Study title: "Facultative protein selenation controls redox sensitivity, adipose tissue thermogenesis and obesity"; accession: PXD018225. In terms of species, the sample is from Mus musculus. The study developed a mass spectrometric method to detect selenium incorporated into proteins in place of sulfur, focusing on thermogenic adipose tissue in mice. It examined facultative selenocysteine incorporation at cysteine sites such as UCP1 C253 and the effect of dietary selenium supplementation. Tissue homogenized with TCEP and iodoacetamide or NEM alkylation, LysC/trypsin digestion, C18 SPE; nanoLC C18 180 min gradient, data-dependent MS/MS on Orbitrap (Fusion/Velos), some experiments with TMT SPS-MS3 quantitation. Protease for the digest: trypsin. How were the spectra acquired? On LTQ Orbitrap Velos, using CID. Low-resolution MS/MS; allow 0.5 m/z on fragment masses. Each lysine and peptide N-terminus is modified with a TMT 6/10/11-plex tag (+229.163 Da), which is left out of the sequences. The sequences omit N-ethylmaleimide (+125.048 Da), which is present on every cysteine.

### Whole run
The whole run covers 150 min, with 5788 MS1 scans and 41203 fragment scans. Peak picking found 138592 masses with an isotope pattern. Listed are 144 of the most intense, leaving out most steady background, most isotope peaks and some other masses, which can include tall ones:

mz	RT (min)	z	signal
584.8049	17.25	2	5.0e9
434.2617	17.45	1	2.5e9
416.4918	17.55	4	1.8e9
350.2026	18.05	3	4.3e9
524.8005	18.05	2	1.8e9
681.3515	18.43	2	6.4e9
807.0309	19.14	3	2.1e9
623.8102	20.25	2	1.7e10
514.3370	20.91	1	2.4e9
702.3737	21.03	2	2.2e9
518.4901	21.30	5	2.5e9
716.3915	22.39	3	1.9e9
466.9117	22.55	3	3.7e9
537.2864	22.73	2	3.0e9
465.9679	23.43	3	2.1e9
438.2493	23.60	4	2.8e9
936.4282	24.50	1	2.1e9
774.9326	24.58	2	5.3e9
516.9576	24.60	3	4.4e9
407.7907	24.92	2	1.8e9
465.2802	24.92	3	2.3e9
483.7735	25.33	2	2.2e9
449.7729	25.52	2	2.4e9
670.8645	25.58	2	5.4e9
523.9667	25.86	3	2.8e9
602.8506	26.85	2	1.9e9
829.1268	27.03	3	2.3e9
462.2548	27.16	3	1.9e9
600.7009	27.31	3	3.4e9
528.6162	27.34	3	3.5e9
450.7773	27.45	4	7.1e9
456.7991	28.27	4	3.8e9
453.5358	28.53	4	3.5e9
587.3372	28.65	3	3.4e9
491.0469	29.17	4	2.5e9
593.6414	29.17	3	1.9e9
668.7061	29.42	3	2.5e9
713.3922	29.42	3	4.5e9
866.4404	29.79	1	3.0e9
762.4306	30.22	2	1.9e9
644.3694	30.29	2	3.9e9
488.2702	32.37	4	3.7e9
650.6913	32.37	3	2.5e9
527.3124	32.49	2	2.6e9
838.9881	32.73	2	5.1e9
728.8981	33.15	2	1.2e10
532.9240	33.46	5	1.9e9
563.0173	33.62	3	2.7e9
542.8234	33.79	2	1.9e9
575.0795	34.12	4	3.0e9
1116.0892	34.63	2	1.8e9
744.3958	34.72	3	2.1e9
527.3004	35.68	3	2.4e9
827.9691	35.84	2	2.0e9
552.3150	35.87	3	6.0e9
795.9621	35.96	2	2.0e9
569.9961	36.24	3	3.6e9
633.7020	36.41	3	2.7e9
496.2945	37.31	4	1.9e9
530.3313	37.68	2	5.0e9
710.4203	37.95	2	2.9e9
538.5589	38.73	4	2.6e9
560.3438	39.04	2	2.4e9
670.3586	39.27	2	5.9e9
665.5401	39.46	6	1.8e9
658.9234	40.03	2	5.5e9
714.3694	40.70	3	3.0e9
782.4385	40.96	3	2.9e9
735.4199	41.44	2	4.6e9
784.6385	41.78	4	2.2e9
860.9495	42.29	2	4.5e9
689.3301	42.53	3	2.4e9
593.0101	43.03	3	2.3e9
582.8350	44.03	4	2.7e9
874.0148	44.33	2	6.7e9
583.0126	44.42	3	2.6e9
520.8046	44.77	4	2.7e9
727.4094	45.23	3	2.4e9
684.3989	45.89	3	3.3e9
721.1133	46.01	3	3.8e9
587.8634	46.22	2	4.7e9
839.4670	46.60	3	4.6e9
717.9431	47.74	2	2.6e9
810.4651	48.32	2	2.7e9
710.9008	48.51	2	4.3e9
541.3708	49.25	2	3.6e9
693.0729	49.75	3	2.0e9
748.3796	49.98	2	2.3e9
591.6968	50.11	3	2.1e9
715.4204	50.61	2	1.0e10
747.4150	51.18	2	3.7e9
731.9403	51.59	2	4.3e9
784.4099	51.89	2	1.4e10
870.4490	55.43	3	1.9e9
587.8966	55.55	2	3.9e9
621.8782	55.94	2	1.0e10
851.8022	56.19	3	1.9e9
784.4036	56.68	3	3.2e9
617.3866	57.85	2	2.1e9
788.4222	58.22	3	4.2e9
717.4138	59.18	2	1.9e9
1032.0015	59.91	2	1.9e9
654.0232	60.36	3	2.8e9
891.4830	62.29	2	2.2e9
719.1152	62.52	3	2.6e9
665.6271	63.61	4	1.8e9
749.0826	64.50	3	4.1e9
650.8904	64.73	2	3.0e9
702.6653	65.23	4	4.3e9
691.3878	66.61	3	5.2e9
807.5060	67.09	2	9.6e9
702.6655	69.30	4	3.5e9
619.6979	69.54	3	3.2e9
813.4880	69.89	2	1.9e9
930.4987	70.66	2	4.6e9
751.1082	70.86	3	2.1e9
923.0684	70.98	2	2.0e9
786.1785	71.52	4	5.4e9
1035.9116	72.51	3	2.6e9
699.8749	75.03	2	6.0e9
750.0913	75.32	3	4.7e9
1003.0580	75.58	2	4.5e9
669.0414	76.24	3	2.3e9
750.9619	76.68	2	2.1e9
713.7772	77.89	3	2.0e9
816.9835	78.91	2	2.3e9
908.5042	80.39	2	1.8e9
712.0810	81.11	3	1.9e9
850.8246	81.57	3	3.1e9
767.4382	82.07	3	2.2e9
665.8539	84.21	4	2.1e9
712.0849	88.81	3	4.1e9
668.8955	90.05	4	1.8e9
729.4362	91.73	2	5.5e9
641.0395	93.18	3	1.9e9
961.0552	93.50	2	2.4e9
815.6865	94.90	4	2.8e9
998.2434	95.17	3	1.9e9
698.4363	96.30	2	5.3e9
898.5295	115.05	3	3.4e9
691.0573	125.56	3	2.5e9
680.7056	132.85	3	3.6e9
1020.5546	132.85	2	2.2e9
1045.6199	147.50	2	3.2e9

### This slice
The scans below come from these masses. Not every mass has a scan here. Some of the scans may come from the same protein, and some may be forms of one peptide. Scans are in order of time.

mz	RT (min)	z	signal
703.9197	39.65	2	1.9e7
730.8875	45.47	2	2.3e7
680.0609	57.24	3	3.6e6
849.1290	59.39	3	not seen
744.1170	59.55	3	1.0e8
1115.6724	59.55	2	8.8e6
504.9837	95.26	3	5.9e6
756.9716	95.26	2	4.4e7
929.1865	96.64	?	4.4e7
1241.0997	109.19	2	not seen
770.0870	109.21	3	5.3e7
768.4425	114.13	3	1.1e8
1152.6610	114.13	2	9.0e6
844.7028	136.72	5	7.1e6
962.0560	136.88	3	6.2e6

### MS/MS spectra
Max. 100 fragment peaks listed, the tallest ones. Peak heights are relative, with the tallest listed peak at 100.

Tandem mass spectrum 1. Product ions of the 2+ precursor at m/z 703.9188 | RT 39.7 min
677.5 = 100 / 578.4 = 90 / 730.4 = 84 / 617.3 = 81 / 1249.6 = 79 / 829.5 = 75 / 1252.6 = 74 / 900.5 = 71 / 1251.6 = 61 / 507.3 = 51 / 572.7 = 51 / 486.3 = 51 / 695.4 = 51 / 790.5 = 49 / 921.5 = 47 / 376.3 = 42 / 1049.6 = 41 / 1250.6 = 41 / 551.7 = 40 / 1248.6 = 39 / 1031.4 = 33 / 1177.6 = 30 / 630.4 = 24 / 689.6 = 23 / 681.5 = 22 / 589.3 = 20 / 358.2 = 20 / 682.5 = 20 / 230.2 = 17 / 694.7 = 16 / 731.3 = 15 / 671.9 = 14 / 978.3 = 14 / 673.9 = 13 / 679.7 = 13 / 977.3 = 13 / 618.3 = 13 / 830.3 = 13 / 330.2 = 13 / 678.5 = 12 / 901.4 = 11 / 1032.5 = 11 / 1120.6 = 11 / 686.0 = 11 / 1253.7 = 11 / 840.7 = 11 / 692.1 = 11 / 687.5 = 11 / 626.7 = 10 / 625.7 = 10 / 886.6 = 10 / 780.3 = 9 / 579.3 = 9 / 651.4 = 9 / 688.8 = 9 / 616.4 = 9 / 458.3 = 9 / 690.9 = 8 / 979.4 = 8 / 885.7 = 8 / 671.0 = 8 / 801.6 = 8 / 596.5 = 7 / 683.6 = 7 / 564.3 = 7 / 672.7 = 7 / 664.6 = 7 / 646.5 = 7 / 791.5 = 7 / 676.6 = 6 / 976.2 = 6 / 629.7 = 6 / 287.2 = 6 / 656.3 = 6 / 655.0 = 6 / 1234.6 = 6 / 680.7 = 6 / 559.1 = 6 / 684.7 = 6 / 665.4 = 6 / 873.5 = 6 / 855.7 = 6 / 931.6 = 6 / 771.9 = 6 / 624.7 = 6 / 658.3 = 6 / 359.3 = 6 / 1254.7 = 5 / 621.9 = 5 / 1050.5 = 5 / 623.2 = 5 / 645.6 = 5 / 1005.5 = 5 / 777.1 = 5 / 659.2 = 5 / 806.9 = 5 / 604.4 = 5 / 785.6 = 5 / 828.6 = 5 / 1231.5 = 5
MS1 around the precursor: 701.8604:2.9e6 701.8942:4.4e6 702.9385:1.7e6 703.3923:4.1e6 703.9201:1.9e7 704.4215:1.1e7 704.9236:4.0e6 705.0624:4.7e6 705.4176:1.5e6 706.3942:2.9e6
Best match: GAQMIVAMK
Match confidence: 99%
From: Protein-serine O-palmitoleoyltransferase porcupine (Porcn, Q9JJJ7)
Peak annotations:
677.5	y4+
578.4	y3+
730.4	b5+
617.3	b4+
829.5	b6+
900.5	b7+
507.3	y2+
486.3	b3+
790.5	y5+
921.5	y6+
376.3	y1+
1049.6	y7+
1031.4	b8+
589.3	a4+
358.2	b2+
694.7	parent-H2O++
731.3	b5+ 13C
618.3	b4+ 13C
830.3	b6+ 13C
330.2	a2+
678.5	y4+ 13C
901.4	b7+ 13C
1032.5	b8+ 13C
1120.6	y8+
579.3	y3+ 13C
458.3	a3+
791.5	y5+ 13C
287.2	b1+
1050.5	y7+ 13C

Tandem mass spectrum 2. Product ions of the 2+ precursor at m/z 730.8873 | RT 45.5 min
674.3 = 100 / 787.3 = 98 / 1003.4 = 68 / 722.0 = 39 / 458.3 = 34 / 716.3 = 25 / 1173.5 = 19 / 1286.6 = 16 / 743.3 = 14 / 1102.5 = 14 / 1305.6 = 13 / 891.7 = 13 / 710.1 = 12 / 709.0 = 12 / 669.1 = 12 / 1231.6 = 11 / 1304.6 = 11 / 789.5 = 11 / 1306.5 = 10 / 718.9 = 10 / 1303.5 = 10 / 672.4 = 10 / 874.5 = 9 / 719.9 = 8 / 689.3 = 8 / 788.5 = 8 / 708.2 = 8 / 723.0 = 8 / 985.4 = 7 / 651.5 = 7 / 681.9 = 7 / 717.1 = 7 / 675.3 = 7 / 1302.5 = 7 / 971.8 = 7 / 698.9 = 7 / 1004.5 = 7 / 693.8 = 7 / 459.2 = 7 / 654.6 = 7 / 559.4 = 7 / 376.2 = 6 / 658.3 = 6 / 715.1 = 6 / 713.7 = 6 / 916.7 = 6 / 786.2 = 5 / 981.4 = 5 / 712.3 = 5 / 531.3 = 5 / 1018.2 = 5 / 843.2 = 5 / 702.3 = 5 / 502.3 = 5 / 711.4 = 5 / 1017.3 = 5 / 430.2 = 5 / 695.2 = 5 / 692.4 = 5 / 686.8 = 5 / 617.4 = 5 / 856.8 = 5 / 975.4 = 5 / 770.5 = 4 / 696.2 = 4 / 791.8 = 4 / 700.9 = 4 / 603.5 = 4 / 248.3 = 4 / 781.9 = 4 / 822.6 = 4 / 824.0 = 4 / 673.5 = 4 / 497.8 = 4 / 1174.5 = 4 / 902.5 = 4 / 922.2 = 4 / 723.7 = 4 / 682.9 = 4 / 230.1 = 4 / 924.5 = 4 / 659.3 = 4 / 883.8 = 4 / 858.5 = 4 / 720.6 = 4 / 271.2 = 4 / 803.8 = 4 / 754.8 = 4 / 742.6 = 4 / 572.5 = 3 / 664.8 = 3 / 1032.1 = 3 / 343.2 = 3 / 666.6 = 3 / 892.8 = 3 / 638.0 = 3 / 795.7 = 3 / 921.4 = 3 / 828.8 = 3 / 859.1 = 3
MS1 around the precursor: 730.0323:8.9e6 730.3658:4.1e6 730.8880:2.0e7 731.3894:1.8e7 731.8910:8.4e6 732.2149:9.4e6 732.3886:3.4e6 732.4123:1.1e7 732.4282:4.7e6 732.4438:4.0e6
Best match: CTLDSEVALR
Match confidence: 99%
From: Oxidoreductase NAD-binding domain-containing protein 1 (Oxnad1, Q8VE38)
Peak annotations:
674.3	y6+
787.3	b4+
1003.4	y9+ or b6+
722.0	parent-H2O++
458.3	y4+
1173.5	b8+
1286.6	b9+
1102.5	b7+
789.5	y7+
672.4	b3+
874.5	b5+
788.5	b4+ 13C
675.3	y6+ 13C
459.2	y4+ 13C
531.3	a2+
430.2	a1+
975.4	a6+
673.5	b3+ 13C
1174.5	b8+ 13C
902.5	y8+
271.2	y2-NH3+

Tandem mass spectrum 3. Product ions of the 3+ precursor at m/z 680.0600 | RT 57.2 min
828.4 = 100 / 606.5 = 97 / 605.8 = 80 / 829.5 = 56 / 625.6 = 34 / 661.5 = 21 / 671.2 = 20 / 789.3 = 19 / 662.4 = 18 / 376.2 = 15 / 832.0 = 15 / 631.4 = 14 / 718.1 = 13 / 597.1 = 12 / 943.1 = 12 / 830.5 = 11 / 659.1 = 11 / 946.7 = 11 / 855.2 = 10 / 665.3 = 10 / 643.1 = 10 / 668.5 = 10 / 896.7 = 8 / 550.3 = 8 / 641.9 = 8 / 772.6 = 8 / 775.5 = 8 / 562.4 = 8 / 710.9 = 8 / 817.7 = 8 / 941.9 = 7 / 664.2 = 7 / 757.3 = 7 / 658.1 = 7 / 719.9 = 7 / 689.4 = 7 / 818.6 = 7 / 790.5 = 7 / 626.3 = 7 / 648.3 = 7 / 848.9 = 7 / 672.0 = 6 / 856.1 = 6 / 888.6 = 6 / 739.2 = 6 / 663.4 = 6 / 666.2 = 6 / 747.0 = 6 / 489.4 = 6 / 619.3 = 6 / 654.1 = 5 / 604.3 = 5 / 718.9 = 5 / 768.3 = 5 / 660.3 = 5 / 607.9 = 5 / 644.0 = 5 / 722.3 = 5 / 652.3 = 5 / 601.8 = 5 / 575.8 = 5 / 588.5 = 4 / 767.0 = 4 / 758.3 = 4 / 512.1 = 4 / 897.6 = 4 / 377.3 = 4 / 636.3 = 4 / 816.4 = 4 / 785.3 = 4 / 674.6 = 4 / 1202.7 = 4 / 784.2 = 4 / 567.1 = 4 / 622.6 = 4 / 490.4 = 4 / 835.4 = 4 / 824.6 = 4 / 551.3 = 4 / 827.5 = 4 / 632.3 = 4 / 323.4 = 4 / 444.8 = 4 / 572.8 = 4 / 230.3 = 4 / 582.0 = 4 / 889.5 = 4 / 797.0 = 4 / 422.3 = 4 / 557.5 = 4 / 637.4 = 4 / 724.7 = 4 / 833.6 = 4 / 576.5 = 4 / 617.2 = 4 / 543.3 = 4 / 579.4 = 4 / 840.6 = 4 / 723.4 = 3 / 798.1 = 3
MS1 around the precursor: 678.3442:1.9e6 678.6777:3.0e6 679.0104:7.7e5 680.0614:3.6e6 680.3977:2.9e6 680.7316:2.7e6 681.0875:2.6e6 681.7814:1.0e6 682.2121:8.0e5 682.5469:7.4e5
Best match: unidentified

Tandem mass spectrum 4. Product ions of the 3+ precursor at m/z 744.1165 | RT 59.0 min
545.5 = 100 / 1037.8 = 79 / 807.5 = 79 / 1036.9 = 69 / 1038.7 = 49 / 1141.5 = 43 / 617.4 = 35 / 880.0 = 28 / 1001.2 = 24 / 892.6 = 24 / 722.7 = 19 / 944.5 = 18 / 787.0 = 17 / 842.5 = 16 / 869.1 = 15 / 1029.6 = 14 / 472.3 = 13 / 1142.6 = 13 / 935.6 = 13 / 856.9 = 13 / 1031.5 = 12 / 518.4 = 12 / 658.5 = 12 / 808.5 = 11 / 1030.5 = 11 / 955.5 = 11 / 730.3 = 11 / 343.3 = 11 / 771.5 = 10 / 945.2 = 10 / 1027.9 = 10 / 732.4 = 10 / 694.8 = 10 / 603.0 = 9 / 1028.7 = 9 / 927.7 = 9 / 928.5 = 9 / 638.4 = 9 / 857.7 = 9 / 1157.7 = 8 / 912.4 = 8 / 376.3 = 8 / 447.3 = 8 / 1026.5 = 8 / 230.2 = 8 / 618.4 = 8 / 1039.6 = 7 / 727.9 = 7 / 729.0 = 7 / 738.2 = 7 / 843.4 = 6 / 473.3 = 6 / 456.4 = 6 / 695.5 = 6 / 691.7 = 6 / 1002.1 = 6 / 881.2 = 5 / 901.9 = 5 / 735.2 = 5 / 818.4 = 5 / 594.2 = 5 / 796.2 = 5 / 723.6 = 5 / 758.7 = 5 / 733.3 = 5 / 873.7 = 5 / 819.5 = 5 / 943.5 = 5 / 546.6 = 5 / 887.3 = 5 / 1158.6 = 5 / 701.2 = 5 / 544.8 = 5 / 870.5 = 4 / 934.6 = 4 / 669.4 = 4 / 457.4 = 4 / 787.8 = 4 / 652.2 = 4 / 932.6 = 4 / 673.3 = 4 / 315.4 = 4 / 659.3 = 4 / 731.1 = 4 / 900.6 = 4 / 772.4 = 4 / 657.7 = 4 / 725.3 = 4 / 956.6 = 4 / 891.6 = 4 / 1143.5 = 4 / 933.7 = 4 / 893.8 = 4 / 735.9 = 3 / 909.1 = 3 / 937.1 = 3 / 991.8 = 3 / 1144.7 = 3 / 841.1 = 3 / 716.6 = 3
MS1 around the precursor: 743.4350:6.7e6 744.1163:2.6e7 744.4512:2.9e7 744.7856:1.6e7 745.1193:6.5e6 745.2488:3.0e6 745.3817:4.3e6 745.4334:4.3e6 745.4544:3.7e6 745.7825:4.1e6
Best match: LEGELALADKDVAAK
Match confidence: 99%
From: AHNAK nucleoprotein 2 (Ahnak2, A0A7N9VR94)
Peak annotations:
545.5	y6++
807.5	b11++
1141.5	b9+
617.4	y4+
880.0	y13++
892.6	b13++
944.5	y14++
787.0	y11++
842.5	b6+
472.3	b2+
1142.6	b9+ 13C
935.6	y14-H2O++
856.9	b12++
518.4	y3+
658.5	b4+
955.5	b7+
343.3	b1+
771.5	b5+
732.4	y5+
694.8	y9++
603.0	y7++
638.4	y8++
376.3	y1+
447.3	y2+
1026.5	b8+
618.4	y4+ 13C
843.4	b6+ 13C
473.3	b2+ 13C
733.3	y5+ 13C
659.3	b4+ 13C
772.4	b5+ 13C
956.6	b7+ 13C

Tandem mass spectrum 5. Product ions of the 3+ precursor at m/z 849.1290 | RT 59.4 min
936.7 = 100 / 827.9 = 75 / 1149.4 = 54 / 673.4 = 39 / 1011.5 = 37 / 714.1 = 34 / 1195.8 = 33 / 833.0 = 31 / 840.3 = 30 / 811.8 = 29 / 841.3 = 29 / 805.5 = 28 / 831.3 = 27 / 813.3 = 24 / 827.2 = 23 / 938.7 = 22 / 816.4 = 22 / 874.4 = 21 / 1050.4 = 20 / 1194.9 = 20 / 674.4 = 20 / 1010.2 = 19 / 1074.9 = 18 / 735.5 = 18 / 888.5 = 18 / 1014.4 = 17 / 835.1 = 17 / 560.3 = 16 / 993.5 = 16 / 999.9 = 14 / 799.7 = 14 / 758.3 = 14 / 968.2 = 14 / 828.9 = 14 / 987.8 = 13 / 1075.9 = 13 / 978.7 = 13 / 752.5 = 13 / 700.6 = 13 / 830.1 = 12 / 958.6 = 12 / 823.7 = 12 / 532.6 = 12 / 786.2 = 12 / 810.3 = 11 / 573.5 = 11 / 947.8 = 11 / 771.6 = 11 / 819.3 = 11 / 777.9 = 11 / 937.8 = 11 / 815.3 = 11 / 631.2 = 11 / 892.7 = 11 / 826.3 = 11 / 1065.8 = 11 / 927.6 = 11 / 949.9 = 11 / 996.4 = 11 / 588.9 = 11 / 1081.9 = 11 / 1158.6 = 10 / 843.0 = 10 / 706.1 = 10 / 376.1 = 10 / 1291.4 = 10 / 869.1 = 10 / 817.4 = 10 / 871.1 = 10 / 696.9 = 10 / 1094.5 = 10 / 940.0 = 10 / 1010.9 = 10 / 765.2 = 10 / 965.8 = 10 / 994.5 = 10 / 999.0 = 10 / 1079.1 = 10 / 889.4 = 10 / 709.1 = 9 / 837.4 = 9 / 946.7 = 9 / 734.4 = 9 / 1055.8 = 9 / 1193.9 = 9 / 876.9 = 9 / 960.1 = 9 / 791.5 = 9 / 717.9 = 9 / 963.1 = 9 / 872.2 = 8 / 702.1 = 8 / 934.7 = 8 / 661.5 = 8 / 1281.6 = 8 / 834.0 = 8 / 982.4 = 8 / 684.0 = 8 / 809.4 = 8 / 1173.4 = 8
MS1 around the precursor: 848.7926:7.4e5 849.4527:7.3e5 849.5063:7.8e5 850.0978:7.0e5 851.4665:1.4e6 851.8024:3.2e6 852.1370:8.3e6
Best match: GATTLPPPSVMMEEVNERK via the M+1 peak
Match confidence: 40%
From: Flavin-containing monooxygenase 1 (Fmo1, P50285), if the peptide is right
Peak annotations:
936.7	y14++
673.4	b5+
874.4	y5+
674.4	b5+ 13C
560.3	b4+
771.6	b13++
843.0	parent-H2O+++
376.1	y1+
661.5	y3+
1281.6	b11+

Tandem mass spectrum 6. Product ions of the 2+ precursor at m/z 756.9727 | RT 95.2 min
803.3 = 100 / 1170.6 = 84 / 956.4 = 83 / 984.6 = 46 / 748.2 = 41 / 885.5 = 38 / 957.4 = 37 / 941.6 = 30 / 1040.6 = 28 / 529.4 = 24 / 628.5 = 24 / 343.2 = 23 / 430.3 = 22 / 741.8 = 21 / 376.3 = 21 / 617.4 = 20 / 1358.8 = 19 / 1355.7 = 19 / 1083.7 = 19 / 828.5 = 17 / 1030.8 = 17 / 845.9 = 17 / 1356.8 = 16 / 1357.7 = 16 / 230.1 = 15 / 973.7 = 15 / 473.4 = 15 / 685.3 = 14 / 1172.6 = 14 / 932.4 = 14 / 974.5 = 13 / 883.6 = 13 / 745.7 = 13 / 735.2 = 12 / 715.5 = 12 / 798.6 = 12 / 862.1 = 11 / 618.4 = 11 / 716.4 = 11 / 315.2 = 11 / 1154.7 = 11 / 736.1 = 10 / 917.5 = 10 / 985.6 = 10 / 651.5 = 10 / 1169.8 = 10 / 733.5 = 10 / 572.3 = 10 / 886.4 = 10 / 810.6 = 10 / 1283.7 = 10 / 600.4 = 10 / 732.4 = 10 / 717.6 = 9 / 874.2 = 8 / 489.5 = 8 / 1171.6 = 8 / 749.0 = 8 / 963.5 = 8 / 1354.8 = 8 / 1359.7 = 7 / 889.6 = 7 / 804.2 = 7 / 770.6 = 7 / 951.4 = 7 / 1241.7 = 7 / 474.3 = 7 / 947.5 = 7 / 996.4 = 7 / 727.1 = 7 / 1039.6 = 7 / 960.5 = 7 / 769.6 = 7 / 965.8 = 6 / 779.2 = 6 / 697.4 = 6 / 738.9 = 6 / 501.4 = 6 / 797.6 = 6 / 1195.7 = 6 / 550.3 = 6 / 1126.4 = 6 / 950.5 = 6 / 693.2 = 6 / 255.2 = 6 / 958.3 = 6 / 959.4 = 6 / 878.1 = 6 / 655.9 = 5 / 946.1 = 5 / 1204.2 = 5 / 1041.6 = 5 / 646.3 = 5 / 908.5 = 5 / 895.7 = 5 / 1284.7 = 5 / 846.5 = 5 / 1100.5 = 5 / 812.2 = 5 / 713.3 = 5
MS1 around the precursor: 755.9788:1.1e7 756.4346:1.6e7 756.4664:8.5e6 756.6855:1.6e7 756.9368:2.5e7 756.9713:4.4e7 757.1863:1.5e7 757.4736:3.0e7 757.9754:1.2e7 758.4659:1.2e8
Best match: LSVVSLLVNSPR
Match confidence: 99%
From: Alpha-mannosidase 2x (Man2a2, Q8BRK9)
Peak annotations:
1170.6	y11+
984.6	y9+
748.2	parent-H2O++
885.5	y8+
941.6	b7+
1040.6	b8+
529.4	b3+
628.5	b4+
343.2	b1+
430.3	b2+
1083.7	y10+
828.5	b6+
473.4	y4+
685.3	y6+
715.5	b5+
798.6	y7+
315.2	a1+
1154.7	b9+
985.6	y9+ 13C
572.3	y5+
886.4	y8+ 13C
810.6	b6-H2O+
600.4	a4+
1171.6	y11+ 13C
1241.7	b10+
697.4	b5-H2O+
501.4	a3+
255.2	y2-NH3+
1041.6	b8+ 13C

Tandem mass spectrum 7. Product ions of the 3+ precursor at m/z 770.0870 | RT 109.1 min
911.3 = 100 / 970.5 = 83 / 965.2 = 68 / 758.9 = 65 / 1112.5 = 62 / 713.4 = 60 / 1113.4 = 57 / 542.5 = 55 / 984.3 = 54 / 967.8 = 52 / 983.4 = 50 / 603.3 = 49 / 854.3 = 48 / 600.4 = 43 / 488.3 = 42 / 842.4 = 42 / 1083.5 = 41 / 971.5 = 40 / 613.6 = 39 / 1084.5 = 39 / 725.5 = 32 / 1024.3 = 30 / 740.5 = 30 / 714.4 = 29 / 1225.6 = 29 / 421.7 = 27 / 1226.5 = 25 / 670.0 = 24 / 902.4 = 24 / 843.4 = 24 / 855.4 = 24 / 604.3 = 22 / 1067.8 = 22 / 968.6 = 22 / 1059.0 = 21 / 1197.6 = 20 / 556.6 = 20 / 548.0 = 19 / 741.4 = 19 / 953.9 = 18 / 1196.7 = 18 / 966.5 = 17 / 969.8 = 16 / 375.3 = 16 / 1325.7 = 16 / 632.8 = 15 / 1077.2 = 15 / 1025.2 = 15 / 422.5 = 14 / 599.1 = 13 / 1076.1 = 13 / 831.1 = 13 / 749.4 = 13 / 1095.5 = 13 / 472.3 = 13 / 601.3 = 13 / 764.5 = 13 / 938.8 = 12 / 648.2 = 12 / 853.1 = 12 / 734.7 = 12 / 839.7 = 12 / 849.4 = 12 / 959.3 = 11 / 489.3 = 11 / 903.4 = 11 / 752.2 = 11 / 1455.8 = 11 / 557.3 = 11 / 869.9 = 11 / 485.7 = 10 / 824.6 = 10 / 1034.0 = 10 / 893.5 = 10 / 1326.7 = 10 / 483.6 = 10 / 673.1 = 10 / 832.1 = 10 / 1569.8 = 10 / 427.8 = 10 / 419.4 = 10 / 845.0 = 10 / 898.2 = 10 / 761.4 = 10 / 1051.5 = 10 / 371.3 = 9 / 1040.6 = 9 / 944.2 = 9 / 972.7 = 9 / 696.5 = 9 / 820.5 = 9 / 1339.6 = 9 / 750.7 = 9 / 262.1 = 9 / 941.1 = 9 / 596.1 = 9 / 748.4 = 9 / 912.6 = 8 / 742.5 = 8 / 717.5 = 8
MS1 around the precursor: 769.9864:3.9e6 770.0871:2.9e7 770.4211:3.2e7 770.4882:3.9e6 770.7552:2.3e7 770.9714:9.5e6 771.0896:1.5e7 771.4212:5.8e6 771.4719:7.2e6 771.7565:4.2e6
Best match: IEQLEQLLEENHDIISR
Match confidence: 99%
From: Alpha-mannosidase 2x (Man2a2, Q8BRK9)
Peak annotations:
911.3	b13++
970.5	b6+
1112.5	y9+
713.4	b4+
967.8	b14++
983.4	y8+ or y16++
603.3	y5+
854.3	y7+
600.4	b3+
488.3	y4+
842.4	b5+
1083.5	b7+
971.5	b6+ 13C
613.6	y10++
1024.3	b15++
740.5	y6+
714.4	b4+ 13C
1225.6	y10+
1226.5	y10+ 13C
670.0	y11++
843.4	b5+ 13C
855.4	y7+ 13C
604.3	y5+ 13C
1067.8	b16++
741.4	y6+ 13C
1196.7	b8+
375.3	y3+
1325.7	b9+
599.1	b8++
1095.5	y9-NH3+
472.3	b2+
601.3	b3+ 13C
489.3	y4+ 13C
1326.7	b9+ 13C
427.8	y7++
262.1	y2+

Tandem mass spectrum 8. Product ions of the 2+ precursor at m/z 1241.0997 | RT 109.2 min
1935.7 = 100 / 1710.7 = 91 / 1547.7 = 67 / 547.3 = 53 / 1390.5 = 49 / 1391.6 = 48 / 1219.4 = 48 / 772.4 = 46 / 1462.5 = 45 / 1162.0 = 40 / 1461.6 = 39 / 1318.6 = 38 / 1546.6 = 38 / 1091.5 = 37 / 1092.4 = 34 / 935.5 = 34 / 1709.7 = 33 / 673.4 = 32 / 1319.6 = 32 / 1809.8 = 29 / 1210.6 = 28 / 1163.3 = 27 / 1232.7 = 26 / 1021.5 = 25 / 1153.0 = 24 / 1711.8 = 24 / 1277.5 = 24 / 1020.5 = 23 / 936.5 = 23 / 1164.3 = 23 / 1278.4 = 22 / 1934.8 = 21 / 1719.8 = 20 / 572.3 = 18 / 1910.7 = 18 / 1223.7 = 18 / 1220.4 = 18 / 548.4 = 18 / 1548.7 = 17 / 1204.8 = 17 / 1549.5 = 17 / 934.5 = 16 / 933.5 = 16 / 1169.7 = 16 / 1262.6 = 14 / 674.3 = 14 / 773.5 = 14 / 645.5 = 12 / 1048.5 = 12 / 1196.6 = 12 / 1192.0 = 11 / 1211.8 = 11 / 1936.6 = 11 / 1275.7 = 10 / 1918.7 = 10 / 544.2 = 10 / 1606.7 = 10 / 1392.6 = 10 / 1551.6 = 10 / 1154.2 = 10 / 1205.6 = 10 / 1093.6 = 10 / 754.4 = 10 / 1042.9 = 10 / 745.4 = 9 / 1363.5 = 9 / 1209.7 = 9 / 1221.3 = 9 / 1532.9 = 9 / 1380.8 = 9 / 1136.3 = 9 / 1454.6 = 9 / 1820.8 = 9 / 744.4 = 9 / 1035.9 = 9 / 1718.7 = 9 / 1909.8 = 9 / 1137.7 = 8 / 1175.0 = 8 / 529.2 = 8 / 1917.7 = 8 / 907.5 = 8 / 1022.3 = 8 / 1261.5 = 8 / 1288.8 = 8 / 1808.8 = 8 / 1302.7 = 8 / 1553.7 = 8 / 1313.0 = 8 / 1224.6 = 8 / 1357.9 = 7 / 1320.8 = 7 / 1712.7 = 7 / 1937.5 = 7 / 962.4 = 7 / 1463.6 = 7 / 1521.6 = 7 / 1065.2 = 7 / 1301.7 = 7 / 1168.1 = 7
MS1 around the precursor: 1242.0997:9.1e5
Best match: NCTVYCGGIASGLTDQLMR
Match confidence: 99%
From: Nucleolysin TIAR (Tial1, P70318)
Peak annotations:
547.3	y4+
1390.5	b9+
1391.6	b9+ 13C
772.4	b4+
1462.5	b10+ 13C
1461.6	b10+
1318.6	y13+
1546.6	y14+
1091.5	y10+
935.5	b5+
1709.7	y15+
673.4	b3+
1319.6	y13+ 13C
1163.3	b6+
1277.5	b8+
1020.5	y9+
936.5	b5+ 13C
1164.3	b6+ 13C
1278.4	b8+ 13C
1934.8	b15+
572.3	b2+
548.4	y4+ 13C
1204.8	y11+
933.5	y8+
674.3	b3+ 13C
773.5	b4+ 13C
1918.7	b15-NH3+ 13C
544.2	a2+
1205.6	y11+ 13C
754.4	b4-H2O+
744.4	a4+
1718.7	b13+
1909.8	y17+
529.2	y4-H2O+
1917.7	b15-NH3+
907.5	a5+
1261.5	y12+
1808.8	y16+
1301.7	y13-NH3+

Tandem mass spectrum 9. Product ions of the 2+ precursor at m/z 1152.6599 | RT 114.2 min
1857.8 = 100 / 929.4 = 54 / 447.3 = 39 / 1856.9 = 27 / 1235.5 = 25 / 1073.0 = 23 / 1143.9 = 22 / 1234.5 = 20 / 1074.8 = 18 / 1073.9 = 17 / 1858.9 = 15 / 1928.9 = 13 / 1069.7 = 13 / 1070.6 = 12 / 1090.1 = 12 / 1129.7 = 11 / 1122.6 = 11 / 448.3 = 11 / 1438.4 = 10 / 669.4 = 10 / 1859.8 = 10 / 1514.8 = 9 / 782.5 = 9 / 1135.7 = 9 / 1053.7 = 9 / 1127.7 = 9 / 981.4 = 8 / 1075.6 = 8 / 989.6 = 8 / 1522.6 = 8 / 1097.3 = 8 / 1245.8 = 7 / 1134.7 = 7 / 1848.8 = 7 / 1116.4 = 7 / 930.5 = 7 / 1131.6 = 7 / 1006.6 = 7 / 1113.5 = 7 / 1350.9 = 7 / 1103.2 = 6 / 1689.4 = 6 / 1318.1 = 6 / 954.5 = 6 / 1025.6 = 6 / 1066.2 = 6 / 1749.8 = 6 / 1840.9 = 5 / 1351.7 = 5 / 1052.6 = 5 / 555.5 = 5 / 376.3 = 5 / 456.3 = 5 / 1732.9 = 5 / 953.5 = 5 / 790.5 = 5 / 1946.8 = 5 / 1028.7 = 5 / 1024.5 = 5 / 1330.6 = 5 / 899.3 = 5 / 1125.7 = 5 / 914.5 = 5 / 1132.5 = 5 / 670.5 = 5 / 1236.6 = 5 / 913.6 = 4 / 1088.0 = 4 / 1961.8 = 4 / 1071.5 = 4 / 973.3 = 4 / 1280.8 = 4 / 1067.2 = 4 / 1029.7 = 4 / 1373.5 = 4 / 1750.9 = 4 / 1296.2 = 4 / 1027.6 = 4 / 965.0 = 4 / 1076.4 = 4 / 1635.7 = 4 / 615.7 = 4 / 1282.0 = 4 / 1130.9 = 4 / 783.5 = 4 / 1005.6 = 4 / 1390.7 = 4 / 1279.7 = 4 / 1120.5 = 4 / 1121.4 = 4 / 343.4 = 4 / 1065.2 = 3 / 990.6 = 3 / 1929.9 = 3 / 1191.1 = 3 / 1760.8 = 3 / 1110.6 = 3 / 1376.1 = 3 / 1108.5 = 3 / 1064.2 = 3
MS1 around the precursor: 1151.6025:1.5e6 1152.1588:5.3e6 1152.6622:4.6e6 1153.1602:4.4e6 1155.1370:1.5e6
Best match: LIVN[Deamidated]LMRPLAYCDAK
Match confidence: 90%
From: Annexin A6 (Anxa6, P14824)
Peak annotations:
1857.8	b13+
929.4	b13++
447.3	y2+
1234.5	y8+
1858.9	b13+ 13C
1928.9	b14+
448.3	y2+ 13C
1514.8	b11+
1053.7	b7-NH3+
981.4	y14++
1848.8	y13+
1749.8	y12+
1840.9	b13-NH3+
1351.7	b10+
1052.6	b7-H2O+
376.3	y1+
456.3	b2+
953.5	y5+
1024.5	y6+
914.5	b6+
1280.8	b9+
1373.5	y9-NH3+
1750.9	y12+ 13C
1390.7	y9+
1120.5	y7-NH3+
1929.9	b14+ 13C

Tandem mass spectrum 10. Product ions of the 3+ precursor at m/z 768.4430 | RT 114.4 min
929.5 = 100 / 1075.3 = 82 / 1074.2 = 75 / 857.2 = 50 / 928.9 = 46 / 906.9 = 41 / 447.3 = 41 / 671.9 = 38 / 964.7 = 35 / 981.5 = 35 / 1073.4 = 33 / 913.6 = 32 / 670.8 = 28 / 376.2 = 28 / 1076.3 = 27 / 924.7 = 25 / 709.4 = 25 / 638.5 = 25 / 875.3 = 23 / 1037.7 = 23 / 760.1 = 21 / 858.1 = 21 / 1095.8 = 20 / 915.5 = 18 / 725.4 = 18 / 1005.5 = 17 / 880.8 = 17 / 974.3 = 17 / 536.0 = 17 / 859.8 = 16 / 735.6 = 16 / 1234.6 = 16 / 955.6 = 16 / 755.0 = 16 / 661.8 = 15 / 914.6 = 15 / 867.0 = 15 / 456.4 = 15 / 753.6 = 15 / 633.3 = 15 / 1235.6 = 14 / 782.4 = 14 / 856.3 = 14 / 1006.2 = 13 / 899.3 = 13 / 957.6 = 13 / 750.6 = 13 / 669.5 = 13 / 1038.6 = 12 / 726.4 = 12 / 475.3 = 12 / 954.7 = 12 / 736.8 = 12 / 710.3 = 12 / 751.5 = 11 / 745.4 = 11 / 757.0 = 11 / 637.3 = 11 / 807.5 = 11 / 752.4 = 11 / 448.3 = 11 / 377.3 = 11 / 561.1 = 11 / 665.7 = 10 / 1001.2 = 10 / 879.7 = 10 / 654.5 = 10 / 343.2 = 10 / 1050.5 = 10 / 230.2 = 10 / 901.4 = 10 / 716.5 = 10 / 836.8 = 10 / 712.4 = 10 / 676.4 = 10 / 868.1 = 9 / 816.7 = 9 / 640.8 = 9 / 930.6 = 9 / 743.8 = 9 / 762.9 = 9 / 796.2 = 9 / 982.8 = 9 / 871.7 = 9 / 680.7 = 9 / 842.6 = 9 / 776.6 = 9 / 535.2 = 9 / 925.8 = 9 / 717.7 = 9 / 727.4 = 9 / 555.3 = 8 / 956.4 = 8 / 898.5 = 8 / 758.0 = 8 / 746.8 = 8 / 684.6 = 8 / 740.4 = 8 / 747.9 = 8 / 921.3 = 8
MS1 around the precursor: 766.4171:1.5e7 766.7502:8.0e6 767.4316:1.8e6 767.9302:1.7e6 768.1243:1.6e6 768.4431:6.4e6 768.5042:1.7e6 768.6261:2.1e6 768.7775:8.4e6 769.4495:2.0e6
Compared with scan 9, the neutral mass is about 1.00 Da lighter. The peaks in common include that scan's b2+, y1+, y2+, y8+ and y14++.
Best match: LIVNLMRPLAYCDAK
Match confidence: 99%
From: Annexin A6 (Anxa6, P14824)
Peak annotations:
928.9	b13++
447.3	y2+
964.7	b14++
981.5	y14++
913.6	b6+
376.2	y1+
924.7	y13++
1234.6	y8+
914.6	b6+ 13C
456.4	b2+
1235.6	y8+ 13C
782.4	b5+
669.5	b4+
448.3	y2+ 13C
343.2	b1+
871.7	b12++
535.2	b7++
555.3	b3+

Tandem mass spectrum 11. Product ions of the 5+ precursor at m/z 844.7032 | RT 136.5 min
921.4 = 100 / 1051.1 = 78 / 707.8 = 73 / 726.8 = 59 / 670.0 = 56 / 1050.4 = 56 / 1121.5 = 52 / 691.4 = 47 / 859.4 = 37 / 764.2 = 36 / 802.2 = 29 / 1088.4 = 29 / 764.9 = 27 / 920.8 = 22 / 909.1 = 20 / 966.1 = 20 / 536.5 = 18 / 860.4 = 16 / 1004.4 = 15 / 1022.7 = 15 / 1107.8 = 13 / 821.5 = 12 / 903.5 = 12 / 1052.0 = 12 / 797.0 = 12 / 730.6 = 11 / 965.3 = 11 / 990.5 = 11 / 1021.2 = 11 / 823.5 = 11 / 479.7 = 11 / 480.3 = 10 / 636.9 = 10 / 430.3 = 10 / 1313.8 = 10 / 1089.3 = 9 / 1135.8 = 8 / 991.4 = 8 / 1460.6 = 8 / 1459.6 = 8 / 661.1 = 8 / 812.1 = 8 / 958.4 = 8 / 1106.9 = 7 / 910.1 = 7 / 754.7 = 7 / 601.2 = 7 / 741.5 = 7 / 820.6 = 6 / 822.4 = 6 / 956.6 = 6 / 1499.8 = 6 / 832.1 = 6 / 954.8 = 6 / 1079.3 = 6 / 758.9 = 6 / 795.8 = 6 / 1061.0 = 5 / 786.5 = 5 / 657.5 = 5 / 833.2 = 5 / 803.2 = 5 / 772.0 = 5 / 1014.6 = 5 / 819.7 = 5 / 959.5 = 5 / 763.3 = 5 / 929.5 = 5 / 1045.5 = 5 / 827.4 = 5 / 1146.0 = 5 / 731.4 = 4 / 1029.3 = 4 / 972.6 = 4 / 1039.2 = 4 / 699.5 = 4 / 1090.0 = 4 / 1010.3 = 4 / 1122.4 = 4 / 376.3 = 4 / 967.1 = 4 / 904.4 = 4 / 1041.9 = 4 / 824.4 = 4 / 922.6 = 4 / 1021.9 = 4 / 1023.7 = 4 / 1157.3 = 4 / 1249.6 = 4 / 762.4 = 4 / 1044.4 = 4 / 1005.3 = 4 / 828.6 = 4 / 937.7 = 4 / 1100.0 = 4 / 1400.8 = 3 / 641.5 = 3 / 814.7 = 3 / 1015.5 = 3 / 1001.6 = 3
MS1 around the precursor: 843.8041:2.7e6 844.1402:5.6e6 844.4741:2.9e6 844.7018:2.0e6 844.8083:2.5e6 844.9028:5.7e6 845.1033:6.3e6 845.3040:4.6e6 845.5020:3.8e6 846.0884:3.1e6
Best match: YIFPAHLPKPTLAVIGLIKPLGSM[Oxidation]VPTGETQAR
Match confidence: 99%
From: Flavin-containing monooxygenase 1 (Fmo1, P50285)
Peak annotations:
726.8	b16+++
1050.4	y18++ or y26+++
1121.5	b25+++
859.4	y8+
764.2	b17+++
909.1	y15++
536.5	b7++
860.4	y8+ 13C
1004.4	b14++
821.5	b5+
730.6	y14++
965.3	y16++
479.7	b6++ or y9++
430.3	y8++
1460.6	y14+ 13C
1459.6	y14+
822.4	b5+ 13C
1249.6	y12+
762.4	y7+

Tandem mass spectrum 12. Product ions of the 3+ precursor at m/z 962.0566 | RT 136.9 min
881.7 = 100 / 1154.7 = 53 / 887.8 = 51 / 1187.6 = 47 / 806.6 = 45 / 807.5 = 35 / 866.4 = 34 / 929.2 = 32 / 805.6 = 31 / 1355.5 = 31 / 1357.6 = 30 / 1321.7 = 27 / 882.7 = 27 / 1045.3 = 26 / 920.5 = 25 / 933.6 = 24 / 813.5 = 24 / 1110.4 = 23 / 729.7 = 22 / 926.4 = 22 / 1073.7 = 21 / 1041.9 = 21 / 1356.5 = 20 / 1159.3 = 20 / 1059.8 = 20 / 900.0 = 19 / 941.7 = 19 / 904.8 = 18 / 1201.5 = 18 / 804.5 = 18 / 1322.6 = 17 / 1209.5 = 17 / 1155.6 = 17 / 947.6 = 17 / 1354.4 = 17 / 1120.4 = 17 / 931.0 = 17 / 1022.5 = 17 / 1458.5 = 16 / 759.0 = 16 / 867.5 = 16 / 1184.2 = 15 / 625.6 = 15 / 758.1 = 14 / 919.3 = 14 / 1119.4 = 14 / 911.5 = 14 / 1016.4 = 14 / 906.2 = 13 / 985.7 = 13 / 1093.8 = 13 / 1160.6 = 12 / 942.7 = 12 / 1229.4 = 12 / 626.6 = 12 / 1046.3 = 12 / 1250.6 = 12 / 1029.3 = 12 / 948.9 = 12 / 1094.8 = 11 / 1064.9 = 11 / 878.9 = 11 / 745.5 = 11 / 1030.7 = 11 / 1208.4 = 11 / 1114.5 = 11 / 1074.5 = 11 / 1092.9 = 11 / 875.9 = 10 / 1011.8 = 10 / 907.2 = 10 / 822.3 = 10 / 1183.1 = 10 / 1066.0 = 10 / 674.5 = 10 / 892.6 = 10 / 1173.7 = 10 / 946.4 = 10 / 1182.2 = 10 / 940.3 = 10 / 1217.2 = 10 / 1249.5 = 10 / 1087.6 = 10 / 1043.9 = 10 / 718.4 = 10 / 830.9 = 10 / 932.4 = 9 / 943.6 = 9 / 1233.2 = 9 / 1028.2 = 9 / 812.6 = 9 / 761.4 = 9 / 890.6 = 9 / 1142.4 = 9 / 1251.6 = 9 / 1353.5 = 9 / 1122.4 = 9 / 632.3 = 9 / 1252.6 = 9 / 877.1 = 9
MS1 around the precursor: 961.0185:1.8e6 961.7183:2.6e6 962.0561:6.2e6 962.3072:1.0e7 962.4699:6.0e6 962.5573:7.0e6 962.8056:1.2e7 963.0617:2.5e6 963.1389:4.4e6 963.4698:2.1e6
Best match: unidentified

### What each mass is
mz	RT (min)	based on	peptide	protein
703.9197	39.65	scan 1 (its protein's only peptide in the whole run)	GAQMIVAMK	Porcn (rests on one peptide)
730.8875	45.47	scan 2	CTLDSEVALR	Oxnad1
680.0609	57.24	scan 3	unassigned	-
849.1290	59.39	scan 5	GATTLPPPSVMMEEVNERK via the M+1 peak (only a guess)	Fmo1, if the peptide is right
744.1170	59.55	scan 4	LEGELALADKDVAAK	Ahnak2
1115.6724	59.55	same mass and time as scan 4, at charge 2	LEGELALADKDVAAK	Ahnak2
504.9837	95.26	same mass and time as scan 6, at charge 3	LSVVSLLVNSPR	Man2a2
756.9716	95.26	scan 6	LSVVSLLVNSPR	Man2a2
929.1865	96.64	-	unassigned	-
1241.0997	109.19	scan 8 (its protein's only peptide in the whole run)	NCTVYCGGIASGLTDQLMR	Tial1 (rests on one peptide)
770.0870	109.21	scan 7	IEQLEQLLEENHDIISR	Man2a2
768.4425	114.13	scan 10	LIVNLMRPLAYCDAK	Anxa6
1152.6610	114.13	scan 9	LIVN[Deamidated]LMRPLAYCDAK	Anxa6
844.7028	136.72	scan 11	YIFPAHLPKPTLAVIGLIKPLGSM[Oxidation]VPTGETQAR	Fmo1
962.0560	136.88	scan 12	unassigned	-

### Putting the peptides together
- Scans 6 and 7: 2 peptides of Alpha-mannosidase 2x (Man2a2, Q8BRK9). These scans cover residues 54-70 and 661-672 of its 1152 residues.